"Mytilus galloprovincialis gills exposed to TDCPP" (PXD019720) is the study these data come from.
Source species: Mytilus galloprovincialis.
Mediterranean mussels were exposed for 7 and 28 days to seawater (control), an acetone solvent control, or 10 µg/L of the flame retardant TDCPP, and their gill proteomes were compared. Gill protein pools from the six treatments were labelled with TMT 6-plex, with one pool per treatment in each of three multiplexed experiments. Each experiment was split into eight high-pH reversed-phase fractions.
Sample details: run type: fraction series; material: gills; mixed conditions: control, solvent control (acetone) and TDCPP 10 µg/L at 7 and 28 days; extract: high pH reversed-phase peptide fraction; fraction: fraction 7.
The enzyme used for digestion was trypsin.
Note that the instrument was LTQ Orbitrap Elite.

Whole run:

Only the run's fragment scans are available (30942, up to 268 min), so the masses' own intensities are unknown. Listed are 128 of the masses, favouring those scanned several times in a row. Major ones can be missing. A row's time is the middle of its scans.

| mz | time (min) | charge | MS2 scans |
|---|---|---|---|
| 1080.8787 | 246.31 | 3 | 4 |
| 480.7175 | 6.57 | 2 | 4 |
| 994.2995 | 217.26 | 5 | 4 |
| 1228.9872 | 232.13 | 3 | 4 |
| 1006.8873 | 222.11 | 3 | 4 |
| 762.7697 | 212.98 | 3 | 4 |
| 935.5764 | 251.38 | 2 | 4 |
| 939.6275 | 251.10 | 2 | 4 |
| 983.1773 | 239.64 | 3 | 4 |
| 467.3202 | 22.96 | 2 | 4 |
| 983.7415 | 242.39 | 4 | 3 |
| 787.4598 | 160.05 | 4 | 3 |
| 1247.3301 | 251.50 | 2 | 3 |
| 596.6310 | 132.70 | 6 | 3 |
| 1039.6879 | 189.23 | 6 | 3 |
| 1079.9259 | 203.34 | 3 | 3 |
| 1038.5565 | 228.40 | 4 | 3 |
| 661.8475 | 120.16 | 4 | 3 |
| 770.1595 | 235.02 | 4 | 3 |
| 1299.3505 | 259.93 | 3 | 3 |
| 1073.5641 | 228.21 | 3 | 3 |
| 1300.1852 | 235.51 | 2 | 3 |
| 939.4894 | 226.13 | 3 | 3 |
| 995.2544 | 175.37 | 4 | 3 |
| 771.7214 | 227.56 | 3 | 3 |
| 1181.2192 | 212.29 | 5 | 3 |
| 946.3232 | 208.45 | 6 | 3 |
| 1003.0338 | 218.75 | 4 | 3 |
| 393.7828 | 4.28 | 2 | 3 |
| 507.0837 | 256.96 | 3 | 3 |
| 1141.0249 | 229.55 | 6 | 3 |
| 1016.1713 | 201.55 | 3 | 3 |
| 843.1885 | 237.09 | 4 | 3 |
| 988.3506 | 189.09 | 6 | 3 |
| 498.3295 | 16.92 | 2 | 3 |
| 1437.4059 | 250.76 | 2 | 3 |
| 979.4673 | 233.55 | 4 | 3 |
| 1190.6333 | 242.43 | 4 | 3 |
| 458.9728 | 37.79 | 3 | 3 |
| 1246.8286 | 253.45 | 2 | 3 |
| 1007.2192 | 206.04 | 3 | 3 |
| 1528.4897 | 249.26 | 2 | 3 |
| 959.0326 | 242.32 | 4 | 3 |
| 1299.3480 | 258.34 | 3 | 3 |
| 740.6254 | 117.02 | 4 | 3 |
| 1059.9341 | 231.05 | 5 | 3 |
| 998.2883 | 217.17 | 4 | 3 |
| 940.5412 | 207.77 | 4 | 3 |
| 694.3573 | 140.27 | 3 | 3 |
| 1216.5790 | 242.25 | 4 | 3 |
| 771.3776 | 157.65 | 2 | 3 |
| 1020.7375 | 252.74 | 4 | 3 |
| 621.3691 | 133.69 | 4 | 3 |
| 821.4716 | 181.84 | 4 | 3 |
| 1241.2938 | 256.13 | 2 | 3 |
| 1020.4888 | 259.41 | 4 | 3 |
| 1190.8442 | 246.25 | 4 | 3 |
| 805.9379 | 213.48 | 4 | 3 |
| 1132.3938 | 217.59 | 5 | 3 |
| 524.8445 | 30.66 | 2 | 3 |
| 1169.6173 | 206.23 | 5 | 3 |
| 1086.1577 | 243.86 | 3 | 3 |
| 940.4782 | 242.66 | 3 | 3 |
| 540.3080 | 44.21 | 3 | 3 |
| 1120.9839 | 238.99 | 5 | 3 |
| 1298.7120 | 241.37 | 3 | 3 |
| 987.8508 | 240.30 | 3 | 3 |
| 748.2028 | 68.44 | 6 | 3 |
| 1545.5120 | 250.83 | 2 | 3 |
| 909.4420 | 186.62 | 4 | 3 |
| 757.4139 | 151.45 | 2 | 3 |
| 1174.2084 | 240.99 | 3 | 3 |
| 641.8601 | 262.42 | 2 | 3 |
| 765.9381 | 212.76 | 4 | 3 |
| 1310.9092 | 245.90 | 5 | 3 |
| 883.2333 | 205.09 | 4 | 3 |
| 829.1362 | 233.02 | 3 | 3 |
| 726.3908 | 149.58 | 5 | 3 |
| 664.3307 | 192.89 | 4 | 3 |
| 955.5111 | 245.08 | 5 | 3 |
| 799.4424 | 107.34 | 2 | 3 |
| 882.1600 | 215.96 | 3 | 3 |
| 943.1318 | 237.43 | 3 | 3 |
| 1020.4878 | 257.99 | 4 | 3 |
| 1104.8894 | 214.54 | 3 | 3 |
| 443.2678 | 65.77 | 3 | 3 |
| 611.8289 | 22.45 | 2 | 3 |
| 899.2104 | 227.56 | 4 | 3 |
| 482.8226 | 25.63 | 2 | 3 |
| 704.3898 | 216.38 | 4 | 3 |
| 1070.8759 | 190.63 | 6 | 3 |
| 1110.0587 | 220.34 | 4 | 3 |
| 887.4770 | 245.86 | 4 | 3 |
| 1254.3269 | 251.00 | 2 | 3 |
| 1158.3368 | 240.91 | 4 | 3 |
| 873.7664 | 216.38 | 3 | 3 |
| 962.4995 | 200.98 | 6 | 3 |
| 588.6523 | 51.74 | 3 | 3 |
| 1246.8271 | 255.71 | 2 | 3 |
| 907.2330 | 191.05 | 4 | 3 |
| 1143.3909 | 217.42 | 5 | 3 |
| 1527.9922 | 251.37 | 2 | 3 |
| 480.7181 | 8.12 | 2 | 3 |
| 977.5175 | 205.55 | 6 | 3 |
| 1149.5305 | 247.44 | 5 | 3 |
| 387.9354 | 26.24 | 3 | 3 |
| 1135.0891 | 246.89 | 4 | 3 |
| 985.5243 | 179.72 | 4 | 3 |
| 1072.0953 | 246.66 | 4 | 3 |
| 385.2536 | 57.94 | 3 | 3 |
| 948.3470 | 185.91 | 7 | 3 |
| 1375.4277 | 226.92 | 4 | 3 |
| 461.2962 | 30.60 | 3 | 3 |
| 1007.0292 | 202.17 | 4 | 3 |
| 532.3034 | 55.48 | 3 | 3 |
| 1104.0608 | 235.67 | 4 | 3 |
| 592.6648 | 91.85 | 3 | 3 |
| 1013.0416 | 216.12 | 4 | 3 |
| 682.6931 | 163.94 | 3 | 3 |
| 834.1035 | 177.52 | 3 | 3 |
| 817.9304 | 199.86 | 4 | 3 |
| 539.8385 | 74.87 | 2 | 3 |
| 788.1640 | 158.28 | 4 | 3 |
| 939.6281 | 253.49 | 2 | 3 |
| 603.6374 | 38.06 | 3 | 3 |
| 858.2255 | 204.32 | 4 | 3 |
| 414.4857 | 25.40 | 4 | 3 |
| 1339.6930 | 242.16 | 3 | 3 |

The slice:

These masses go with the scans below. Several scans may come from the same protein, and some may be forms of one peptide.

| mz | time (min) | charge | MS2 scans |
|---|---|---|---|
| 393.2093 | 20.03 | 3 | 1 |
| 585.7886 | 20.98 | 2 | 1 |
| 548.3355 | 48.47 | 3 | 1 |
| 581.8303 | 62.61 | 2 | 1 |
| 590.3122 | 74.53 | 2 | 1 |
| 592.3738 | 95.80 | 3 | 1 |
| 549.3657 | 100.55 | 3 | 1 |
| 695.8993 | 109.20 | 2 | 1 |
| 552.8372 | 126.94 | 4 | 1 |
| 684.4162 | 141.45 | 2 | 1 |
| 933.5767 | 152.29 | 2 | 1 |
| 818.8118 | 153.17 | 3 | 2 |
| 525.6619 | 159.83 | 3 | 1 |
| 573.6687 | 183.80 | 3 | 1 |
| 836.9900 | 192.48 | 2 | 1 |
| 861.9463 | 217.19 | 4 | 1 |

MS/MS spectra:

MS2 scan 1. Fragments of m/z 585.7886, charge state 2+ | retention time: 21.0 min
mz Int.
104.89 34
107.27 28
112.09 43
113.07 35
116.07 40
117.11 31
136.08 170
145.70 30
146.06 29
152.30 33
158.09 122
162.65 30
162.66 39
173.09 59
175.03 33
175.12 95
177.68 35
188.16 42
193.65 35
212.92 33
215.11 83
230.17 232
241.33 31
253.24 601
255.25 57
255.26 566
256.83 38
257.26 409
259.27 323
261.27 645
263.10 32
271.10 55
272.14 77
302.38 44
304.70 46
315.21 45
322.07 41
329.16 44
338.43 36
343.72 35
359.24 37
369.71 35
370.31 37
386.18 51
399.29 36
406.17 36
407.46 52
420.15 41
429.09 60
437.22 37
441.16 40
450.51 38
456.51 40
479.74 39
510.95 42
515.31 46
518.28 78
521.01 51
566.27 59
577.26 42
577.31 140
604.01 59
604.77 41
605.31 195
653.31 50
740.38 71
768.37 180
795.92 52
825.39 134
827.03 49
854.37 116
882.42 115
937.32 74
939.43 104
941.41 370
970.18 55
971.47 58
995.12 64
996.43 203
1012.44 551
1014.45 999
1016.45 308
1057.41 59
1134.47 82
Interpreted peaks: y1 at 175.12; y6 at 566.27; y10 at 854.37; b4 at 518.28; b5 at 605.31; b6 at 768.37; b7 at 825.39; b8 at 882.42; b9 at 939.43; y1-NH3 at 158.09; y2-NH3 at 215.11; y3-NH3 at 272.14; y4-NH3 at 329.16; y5-NH3 at 386.18; a5 at 577.31; a6 at 740.38; imm. R-NH3 at 112.09; imm. Y at 136.08; whole tag at 230.17
ID: (+229.16)-SGGSSYGGGGR [99%]
From: Heterogeneous nuclear ribonucleoprotein U-like protein 1 (MGAL_10B089237, A0A8B6GMB0)

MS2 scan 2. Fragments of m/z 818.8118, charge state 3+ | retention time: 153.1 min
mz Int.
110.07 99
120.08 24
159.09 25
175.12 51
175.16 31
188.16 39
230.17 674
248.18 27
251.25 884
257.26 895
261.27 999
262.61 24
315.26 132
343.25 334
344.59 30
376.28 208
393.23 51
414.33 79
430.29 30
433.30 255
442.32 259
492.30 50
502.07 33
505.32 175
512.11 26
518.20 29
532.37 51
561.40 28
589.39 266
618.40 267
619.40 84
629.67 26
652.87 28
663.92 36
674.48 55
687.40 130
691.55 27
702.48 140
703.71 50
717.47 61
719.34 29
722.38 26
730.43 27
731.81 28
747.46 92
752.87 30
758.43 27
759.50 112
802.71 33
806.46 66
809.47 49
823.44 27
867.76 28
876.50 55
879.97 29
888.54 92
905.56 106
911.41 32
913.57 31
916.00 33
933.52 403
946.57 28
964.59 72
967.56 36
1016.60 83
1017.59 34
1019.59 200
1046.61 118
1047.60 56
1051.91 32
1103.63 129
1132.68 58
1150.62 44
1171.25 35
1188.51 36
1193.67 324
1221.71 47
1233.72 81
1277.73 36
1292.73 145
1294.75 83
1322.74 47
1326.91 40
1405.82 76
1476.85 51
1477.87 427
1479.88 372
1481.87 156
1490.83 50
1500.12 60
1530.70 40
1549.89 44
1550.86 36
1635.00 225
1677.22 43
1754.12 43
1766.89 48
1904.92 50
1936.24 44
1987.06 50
Interpreted peaks: y1 at 376.28; y2 at 505.32; y3 at 618.40; y4 at 717.47; y6 at 905.56; y7 at 1019.59; y8 at 1132.68; y9 at 1233.72; y10²⁺ at 652.87; y11 at 1490.83; b1 at 393.23; b2 at 492.30; b4 at 964.59; b6 at 1221.71; b7 at 1322.74; b9 at 1549.89; b4-H2O at 946.57; a7 at 1294.75; imm. W at 159.09; whole tag at 230.17
ID: (+229.16)-YVK(+229.16)DWATINSTVLEK(+229.16) [90%]
From: BTB domain-containing protein (MGAL_10B075018, A0A8B6CHR8)

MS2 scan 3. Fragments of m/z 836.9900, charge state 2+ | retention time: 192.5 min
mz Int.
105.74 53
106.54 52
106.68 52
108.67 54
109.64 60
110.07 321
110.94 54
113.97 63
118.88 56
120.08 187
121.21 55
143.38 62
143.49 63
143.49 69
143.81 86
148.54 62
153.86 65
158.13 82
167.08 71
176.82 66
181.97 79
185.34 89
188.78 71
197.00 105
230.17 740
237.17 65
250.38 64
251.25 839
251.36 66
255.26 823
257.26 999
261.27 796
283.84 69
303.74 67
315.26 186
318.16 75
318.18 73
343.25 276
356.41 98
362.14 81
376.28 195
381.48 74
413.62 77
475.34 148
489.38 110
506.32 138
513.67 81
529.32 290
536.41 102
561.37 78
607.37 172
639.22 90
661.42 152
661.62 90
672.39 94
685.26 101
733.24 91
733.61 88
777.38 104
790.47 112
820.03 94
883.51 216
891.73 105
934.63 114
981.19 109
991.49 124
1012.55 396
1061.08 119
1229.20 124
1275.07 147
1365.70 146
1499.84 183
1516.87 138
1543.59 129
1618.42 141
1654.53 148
Interpreted peaks: y1 at 376.28; y2 at 475.34; y3 at 661.42; y4 at 790.47; b1 at 343.25; b2 at 506.32; b3 at 607.37; b5 at 883.51; b6 at 1012.55; a1 at 315.26; whole tag at 230.17
ID: (+229.16)-LYTYLEWVK(+229.16) [99%]
From: leucine--tRNA ligase (MGAL_10B060990, A0A8B6HAP3)

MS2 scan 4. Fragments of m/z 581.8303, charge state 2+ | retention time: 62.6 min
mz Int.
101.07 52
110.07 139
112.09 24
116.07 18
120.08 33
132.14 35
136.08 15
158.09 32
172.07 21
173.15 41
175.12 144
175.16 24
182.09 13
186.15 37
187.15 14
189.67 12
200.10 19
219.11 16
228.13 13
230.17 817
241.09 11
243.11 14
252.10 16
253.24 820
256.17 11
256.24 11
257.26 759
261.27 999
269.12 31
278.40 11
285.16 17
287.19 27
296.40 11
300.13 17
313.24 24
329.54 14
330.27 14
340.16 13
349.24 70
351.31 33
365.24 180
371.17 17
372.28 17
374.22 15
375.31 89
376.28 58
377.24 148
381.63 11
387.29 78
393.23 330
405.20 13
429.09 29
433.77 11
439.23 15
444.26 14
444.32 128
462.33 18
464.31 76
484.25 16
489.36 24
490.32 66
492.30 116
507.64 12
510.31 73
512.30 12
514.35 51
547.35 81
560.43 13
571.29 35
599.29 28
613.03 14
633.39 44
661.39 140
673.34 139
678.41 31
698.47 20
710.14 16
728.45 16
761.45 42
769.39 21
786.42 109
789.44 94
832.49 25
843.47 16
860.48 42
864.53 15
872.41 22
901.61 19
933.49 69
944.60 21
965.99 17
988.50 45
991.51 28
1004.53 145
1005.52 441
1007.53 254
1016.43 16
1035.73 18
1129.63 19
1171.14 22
Interpreted peaks: y1 at 175.12; y3 at 374.22; y6 at 673.34; y7 at 786.42; b1 at 377.24; b2 at 490.32; b3 at 547.35; b4 at 661.39; b5 at 789.44; b6 at 860.48; y1-NH3 at 158.09; y5-NH3 at 599.29; y7-NH3 at 769.39; a1 at 349.24; a2 at 462.33; a4 at 633.39; a5 at 761.45; a6 at 832.49; imm. Q at 101.07; imm. R-NH3 at 112.09; imm. F at 120.08; whole tag at 230.17
ID: (+229.16)-FIGNQAQR [90%]
From: Uncharacterized protein (MGAL_10B090952, A0A8B6DKE0)

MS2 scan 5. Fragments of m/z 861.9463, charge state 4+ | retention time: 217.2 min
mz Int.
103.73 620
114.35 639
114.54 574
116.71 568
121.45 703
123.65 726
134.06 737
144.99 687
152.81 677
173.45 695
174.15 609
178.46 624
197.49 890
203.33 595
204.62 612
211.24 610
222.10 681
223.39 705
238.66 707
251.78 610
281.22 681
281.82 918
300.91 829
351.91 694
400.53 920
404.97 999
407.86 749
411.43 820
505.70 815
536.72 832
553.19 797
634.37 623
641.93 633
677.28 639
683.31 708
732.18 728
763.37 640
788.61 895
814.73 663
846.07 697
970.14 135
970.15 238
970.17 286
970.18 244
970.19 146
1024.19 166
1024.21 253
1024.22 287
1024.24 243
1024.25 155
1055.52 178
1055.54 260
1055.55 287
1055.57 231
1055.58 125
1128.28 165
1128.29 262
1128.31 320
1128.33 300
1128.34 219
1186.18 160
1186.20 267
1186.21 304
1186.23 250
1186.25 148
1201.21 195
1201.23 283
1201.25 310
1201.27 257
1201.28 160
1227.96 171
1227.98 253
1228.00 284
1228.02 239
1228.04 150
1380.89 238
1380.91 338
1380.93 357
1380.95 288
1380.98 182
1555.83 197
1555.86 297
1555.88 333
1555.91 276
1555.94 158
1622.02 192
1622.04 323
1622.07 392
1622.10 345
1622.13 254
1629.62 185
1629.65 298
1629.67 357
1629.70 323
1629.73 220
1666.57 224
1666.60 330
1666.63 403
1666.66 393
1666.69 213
Interpreted peaks: -
ID: no reliable match

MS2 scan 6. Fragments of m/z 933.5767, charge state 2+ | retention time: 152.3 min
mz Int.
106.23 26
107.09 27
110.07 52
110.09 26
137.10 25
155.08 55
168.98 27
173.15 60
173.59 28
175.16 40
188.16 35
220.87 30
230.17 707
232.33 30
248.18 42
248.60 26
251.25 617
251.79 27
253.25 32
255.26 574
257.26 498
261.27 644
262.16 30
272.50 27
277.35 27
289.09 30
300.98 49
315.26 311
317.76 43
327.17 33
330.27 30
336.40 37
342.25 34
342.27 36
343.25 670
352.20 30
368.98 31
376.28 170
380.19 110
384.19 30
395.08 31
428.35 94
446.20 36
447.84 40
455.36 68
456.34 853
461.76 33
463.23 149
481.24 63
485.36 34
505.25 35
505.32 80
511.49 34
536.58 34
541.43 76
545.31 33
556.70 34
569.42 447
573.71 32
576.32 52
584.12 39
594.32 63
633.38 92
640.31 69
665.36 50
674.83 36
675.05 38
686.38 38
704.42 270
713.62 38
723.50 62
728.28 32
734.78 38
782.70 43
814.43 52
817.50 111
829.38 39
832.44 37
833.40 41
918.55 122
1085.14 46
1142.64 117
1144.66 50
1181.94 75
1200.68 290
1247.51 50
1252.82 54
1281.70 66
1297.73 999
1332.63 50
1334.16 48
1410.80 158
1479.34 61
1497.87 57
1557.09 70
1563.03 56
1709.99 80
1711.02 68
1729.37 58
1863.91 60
Interpreted peaks: y1 at 376.28; y2 at 505.32; y3 at 633.38; y4 at 704.42; y5 at 817.50; y6 at 918.55; y9 at 1200.68; y10 at 1297.73; b1 at 343.25; b2 at 456.34; b3 at 569.42; b5 at 723.50; a1 at 315.26; a2 at 428.35; a3 at 541.43; int. PG at 155.08; int. PQT at 327.17; int. PGPQ at 380.19; int. GPQT at 384.19; int. PGPQT at 481.24; int. PGPQTI at 594.32; whole tag at 230.17
ID: (+229.16)-IILPGPQTIAQEK(+229.16) [99%]
From: Thymosin beta (MGAL_10B004180, A0A8B6DGC1)

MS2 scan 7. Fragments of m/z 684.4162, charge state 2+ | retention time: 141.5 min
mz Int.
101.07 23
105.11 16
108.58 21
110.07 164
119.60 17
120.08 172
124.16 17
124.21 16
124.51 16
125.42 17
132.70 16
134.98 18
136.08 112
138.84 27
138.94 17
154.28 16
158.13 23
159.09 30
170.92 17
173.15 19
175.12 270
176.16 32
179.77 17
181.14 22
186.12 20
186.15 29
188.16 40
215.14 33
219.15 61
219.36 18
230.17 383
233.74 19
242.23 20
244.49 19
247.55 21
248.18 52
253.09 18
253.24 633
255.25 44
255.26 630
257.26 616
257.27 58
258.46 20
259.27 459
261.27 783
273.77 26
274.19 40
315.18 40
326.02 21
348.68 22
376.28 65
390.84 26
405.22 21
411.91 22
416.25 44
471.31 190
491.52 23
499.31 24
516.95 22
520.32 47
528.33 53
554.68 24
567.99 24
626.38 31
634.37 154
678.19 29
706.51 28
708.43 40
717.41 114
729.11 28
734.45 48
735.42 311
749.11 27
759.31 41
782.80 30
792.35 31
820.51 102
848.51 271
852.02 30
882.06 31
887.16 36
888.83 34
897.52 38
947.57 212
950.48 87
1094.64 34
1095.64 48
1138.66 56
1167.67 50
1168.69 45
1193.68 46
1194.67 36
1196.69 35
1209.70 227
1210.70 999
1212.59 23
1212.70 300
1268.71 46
Interpreted peaks: y1 at 175.12; y2 at 274.19; y4 at 520.32; y6 at 734.45; y7 at 897.52; b2 at 471.31; b3 at 634.37; b4 at 735.42; b5 at 848.51; b6 at 947.57; b7 at 1094.64; b4-H2O at 717.41; b5-NH3²⁺ at 416.25; a5 at 820.51; imm. F at 120.08; imm. Y at 136.08; whole tag at 230.17
ID: (+42.01)-AK(+229.16)YTIVFVR [99%]
From: phosphoglycerate mutase (2,3-diphosphoglycerate-dependent) (MGAL_10B040287, A0A8B6FA55)

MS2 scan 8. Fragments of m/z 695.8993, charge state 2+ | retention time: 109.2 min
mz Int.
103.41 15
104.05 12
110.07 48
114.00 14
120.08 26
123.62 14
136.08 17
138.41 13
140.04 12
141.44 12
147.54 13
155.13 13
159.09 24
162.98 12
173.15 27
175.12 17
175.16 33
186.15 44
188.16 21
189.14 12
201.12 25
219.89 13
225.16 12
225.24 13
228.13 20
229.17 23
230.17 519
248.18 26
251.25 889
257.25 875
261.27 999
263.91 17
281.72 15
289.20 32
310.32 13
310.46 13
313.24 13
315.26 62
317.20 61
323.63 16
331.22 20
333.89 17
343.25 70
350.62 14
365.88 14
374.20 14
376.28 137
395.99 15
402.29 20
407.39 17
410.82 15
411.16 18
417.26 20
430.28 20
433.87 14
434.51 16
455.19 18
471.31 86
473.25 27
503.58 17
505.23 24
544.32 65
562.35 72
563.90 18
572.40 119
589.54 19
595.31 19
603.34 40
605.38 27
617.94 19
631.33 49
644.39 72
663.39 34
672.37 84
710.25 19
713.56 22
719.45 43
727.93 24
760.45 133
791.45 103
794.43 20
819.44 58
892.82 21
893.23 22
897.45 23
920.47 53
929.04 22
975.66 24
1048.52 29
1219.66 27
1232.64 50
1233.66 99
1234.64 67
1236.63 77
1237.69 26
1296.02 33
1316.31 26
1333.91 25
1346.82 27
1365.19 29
Interpreted peaks: y1 at 376.28; y2 at 562.35; y3 at 663.39; y4 at 760.45; y5 at 920.47; y6 at 1048.52; b1 at 343.25; b2 at 471.31; b3 at 631.33; a1 at 315.26; a3 at 603.34; imm. W at 159.09; whole tag at 230.17
ID: (+229.16)-IQC(+57.02)PTWK(+229.16) [90%]
From: Heat shock 70 kDa protein 12A (MGAL_10B064929, A0A8B6EAZ3)

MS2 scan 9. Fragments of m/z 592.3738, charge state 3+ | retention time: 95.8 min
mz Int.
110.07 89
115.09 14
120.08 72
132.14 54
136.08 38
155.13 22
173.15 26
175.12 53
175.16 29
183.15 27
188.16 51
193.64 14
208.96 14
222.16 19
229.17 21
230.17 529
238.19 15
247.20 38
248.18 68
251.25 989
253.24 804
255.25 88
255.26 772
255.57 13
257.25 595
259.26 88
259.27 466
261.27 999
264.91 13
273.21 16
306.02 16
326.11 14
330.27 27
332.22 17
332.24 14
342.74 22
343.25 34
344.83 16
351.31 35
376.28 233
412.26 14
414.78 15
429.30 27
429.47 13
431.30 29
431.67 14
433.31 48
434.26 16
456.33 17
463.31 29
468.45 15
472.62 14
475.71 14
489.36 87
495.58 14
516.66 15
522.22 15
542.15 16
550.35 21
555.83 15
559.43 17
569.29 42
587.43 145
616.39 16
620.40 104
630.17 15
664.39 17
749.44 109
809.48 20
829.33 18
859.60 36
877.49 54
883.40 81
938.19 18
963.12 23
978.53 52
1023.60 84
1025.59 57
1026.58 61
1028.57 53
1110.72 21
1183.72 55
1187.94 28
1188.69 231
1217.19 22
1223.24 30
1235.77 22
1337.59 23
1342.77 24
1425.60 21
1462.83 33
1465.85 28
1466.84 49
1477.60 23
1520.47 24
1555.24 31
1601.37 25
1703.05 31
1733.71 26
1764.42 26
Interpreted peaks: y1 at 376.28; y2 at 489.36; y3 at 620.40; y4 at 749.44; y5 at 877.49; y6 at 978.53; y8 at 1188.69; b1 at 587.43; b2²⁺ at 342.74; a1 at 559.43; whole tag at 230.17
ID: (+229.16)-K(+229.16)PLTQEMIK(+229.16) [90%]
From: Cilia- and flagella-associated protein 54 (MGAL_10B075057, A0A8B6BSB9)

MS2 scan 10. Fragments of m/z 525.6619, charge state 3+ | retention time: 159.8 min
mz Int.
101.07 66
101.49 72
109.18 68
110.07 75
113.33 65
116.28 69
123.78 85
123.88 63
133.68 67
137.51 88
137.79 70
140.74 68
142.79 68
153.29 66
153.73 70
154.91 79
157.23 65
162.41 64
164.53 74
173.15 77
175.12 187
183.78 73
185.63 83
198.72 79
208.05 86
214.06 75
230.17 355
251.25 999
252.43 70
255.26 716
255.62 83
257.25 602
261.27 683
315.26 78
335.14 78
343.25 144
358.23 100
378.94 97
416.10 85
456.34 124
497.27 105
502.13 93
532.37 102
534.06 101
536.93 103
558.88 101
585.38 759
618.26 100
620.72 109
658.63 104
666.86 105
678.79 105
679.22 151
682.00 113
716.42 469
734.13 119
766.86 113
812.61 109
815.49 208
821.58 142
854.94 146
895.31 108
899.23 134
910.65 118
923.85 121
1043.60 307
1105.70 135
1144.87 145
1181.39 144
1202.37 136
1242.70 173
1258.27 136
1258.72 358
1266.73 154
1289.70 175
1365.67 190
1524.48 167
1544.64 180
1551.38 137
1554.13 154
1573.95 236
Interpreted peaks: y1 at 175.12; y2 at 532.37; b1 at 343.25; b2 at 456.34; b3 at 585.38; b4 at 716.42; b5 at 815.49; b7 at 1043.60; a1 at 315.26; whole tag at 230.17
ID: (+229.16)-LLEMVLDK(+229.16)R [99%]
From: Cilia- and flagella-associated protein 54 (MGAL_10B075057, A0A8B6BSB9)

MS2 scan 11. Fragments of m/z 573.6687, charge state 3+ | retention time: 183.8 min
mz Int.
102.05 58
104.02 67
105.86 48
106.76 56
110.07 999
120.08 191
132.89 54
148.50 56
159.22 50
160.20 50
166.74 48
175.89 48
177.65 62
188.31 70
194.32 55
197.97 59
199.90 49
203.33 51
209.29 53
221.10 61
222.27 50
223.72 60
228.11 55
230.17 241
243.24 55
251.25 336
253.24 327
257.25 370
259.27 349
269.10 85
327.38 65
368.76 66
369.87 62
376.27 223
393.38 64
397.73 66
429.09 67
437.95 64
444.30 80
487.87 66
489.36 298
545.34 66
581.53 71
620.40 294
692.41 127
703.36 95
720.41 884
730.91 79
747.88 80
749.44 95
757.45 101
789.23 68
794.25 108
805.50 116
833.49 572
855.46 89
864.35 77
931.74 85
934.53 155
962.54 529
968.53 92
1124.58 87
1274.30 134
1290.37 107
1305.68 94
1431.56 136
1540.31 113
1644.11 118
Interpreted peaks: y1 at 376.27; y2 at 489.36; y3 at 620.40; y4 at 757.45; b2 at 444.30; b4 at 720.41; b5 at 833.49; b6 at 962.54; a3 at 545.34; a4 at 692.41; a5 at 805.50; a6 at 934.53; int. HM at 269.10; imm. E at 102.05; imm. H at 110.07; imm. F at 120.08; whole tag at 230.17
ID: (+229.16)-LTEFLEHMIK(+229.16) [99%]
From: Vacuolar protein sorting-associated protein 11 homolog (MGAL_10B032378, A0A8B6DJD3)

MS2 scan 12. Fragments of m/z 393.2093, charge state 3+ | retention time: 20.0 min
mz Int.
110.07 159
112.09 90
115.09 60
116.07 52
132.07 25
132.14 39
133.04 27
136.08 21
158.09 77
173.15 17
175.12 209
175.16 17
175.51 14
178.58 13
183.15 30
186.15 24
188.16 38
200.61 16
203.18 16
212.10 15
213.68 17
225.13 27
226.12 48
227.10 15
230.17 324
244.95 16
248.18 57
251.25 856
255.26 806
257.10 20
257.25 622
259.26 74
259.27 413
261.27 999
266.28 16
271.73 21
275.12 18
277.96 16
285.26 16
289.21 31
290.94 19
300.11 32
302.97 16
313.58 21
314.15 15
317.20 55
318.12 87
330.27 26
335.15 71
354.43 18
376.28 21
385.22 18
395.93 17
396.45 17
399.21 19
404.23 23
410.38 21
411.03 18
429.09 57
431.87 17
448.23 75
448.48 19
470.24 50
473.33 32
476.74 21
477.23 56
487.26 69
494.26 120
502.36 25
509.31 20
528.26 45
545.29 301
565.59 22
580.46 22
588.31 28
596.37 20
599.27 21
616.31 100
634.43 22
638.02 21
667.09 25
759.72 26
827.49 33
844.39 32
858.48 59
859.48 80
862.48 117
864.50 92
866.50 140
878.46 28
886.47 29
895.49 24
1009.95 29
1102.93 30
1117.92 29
Interpreted peaks: y1 at 175.12; y2 at 335.15; y3 at 448.23; y4 at 545.29; b1 at 317.20; b2 at 477.23; y1-NH3 at 158.09; y2-NH3 at 318.12; y4-NH3 at 528.26; y6-NH3 at 844.39; b3-NH3 at 616.31; a1 at 289.21; imm. R-NH3 at 112.09; imm. C(cam) at 133.04; whole tag at 230.17
ID: (+229.16)-SC(+57.02)RPIC(+57.02)R [90%]
From: Uncharacterized protein (MGAL_10B021685, A0A8B6E213)

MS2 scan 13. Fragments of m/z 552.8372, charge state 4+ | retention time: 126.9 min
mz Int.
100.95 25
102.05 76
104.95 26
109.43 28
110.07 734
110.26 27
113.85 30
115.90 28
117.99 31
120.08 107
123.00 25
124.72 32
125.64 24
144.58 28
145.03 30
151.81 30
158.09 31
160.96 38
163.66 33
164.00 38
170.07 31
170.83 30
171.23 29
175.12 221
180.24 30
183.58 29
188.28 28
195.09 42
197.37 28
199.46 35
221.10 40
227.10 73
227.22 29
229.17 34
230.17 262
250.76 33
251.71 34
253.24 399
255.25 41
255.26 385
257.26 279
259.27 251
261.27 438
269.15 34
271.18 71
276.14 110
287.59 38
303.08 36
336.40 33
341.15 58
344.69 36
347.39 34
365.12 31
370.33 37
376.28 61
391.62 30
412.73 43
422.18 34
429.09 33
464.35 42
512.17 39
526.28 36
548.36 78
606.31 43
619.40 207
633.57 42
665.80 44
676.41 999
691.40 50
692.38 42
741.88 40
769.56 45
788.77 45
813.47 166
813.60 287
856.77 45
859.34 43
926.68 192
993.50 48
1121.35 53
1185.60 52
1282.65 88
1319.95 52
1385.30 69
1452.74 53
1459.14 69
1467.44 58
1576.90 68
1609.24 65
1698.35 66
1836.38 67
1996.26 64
Interpreted peaks: y1 at 175.12; y4 at 548.36; y5 at 619.40; y6 at 676.41; y7 at 813.47; y10 at 1185.60; y11 at 1282.65; b3 at 813.60; b4 at 926.68; y1-NH3 at 158.09; y2-NH3 at 271.18; int. GAF at 276.14; int. PEN at 341.15; imm. E at 102.05; imm. H at 110.07; imm. F at 120.08; whole tag at 230.17
ID: (+229.16)-K(+229.16)LLLPENEHGAFLIR [99%]
From: Tyrosine-protein kinase (MGAL_10B092248B, A0A8B6FAT2)

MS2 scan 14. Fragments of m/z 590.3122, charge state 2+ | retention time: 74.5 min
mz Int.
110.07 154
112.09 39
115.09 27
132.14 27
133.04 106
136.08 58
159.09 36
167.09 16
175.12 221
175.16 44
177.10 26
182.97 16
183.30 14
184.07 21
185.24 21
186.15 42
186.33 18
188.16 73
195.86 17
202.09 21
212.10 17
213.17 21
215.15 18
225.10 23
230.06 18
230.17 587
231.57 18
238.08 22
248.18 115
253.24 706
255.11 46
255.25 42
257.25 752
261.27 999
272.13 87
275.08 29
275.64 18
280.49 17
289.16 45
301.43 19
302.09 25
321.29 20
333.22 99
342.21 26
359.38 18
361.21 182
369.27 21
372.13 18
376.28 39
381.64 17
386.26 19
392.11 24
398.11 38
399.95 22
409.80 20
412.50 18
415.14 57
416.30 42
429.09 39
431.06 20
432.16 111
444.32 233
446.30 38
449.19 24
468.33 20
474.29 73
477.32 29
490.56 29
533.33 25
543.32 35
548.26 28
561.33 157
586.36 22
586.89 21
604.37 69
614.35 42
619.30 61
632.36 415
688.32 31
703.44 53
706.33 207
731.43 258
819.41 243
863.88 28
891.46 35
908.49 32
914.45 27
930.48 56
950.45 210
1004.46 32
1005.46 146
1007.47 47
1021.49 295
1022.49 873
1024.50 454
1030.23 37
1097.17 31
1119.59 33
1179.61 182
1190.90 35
Interpreted peaks: y1 at 175.12; y2 at 289.16; y3 at 449.19; y4 at 548.26; y5 at 619.30; y6 at 706.33; y7 at 819.41; b1 at 361.21; b2 at 474.29; b3 at 561.33; b4 at 632.36; b5 at 731.43; b6 at 891.46; y2-NH3 at 272.13; y3-NH3 at 432.16; y6-H2O at 688.32; b3-H2O at 543.32; b4-H2O at 614.35; a1 at 333.22; a2 at 446.30; a3 at 533.33; a4 at 604.37; a5 at 703.44; parent at 1179.61; imm. R-NH3 at 112.09; imm. C(cam) at 133.04; whole tag at 230.17
ID: (+229.16)-MISAVC(+57.02)NR [99%]
From: NadR/Ttd14 AAA domain-containing protein (MGAL_10B039210, A0A8B6DBP9)

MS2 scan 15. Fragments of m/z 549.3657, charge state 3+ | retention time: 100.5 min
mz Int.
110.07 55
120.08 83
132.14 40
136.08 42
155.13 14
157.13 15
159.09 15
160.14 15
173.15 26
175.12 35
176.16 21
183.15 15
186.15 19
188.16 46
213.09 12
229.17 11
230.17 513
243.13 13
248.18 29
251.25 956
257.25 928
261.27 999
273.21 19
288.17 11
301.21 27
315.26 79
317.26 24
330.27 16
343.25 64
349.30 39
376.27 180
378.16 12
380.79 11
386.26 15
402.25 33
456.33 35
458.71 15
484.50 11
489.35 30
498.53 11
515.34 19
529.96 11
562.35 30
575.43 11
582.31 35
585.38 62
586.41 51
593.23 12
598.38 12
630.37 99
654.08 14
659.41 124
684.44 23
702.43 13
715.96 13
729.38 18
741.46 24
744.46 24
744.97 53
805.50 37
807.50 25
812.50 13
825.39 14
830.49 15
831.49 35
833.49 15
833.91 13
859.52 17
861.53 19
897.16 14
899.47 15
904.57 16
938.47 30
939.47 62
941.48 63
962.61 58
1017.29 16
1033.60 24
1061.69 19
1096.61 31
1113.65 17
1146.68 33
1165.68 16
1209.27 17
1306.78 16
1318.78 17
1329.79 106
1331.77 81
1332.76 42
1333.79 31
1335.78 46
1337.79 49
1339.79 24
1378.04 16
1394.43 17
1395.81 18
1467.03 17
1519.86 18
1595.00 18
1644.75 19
Interpreted peaks: y1 at 376.27; y5 at 962.61; y6 at 1061.69; b1 at 343.25; b2 at 456.33; b3 at 585.38; b4 at 684.44; b5 at 741.46; b6 at 812.50; a1 at 315.26; whole tag at 230.17
ID: (+229.16)-LLEVGATK(+229.16)K(+229.16) [85%]
From: Heterogeneous nuclear ribonucleoprotein U-like protein 1 (MGAL_10B089237, A0A8B6GMB0)

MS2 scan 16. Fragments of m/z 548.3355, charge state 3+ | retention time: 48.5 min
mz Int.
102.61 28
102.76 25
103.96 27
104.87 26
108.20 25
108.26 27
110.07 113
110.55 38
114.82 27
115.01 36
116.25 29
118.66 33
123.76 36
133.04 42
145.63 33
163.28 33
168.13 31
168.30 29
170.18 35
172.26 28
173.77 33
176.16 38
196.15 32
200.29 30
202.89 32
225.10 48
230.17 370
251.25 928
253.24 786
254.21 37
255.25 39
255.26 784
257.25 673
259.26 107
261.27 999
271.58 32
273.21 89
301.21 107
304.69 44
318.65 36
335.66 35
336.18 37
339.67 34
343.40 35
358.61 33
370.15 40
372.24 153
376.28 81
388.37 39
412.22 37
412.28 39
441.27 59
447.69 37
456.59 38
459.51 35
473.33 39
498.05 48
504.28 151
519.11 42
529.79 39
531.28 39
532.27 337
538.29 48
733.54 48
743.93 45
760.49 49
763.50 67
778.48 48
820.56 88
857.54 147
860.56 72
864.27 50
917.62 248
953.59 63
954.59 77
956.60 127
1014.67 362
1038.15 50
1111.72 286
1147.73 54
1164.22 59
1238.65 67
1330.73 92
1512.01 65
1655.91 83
Interpreted peaks: y1 at 376.28; y2 at 733.54; y3 at 820.56; y4 at 917.62; y5 at 1014.67; y6 at 1111.72; b1 at 301.21; b2 at 372.24; b3 at 532.27; a1 at 273.21; a3 at 504.28; imm. C(cam) at 133.04; whole tag at 230.17
ID: (+229.16)-AAC(+57.02)PPPSK(+229.16)K(+229.16) [99%]
From: Heterogeneous nuclear ribonucleoprotein U-like protein 1 (MGAL_10B089237, A0A8B6GMB0)

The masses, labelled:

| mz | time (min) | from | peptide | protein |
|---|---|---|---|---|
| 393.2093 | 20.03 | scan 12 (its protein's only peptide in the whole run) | (+229.16)-SC(+57.02)RPIC(+57.02)R | Uncharacterized protein (A0A8B6E213) (rests on one peptide) |
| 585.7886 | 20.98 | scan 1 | (+229.16)-SGGSSYGGGGR | Heterogeneous nuclear ribonucleoprotein U-like protein 1 (A0A8B6GMB0) |
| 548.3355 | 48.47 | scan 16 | (+229.16)-AAC(+57.02)PPPSK(+229.16)K(+229.16) | Heterogeneous nuclear ribonucleoprotein U-like protein 1 (A0A8B6GMB0) |
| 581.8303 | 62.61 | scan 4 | (+229.16)-FIGNQAQR | Uncharacterized protein (A0A8B6DKE0) |
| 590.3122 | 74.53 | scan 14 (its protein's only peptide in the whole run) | (+229.16)-MISAVC(+57.02)NR | NadR/Ttd14 AAA domain-containing protein (A0A8B6DBP9) (rests on one peptide) |
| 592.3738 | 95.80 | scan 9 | (+229.16)-K(+229.16)PLTQEMIK(+229.16) | Cilia- and flagella-associated protein 54 (A0A8B6BSB9) |
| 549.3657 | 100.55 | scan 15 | (+229.16)-LLEVGATK(+229.16)K(+229.16) | Heterogeneous nuclear ribonucleoprotein U-like protein 1 (A0A8B6GMB0) |
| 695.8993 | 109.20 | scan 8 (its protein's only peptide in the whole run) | (+229.16)-IQC(+57.02)PTWK(+229.16) | Heat shock 70 kDa protein 12A (A0A8B6EAZ3) (rests on one peptide) |
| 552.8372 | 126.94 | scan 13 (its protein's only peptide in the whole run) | (+229.16)-K(+229.16)LLLPENEHGAFLIR | Tyrosine-protein kinase (A0A8B6FAT2) (rests on one peptide) |
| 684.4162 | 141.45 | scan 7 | (+42.01)-AK(+229.16)YTIVFVR | phosphoglycerate mutase (2,3-diphosphoglycerate-dependent) (A0A8B6FA55) |
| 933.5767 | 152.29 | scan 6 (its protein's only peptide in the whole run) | (+229.16)-IILPGPQTIAQEK(+229.16) | Thymosin beta (A0A8B6DGC1) (rests on one peptide) |
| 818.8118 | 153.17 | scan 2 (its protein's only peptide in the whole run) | (+229.16)-YVK(+229.16)DWATINSTVLEK(+229.16) | BTB domain-containing protein (A0A8B6CHR8) (rests on one peptide) |
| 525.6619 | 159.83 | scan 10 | (+229.16)-LLEMVLDK(+229.16)R | Cilia- and flagella-associated protein 54 (A0A8B6BSB9) |
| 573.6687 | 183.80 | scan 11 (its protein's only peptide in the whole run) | (+229.16)-LTEFLEHMIK(+229.16) | Vacuolar protein sorting-associated protein 11 homolog (A0A8B6DJD3) (rests on one peptide) |
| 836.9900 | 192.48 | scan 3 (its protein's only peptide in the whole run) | (+229.16)-LYTYLEWVK(+229.16) | leucine--tRNA ligase (A0A8B6HAP3) (rests on one peptide) |
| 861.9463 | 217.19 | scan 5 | unknown | - |

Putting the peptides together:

- Scans 1, 15 and 16: 3 peptides of Heterogeneous nuclear ribonucleoprotein U-like protein 1 (MGAL_10B089237, A0A8B6GMB0). These scans cover residues 492-500, 601-609 and 696-706 of its 823 residues.
- Scans 9 and 10: 2 peptides of Cilia- and flagella-associated protein 54 (MGAL_10B075057, A0A8B6BSB9). These scans cover residues 2279-2287 and 2399-2407 of its 2968 residues.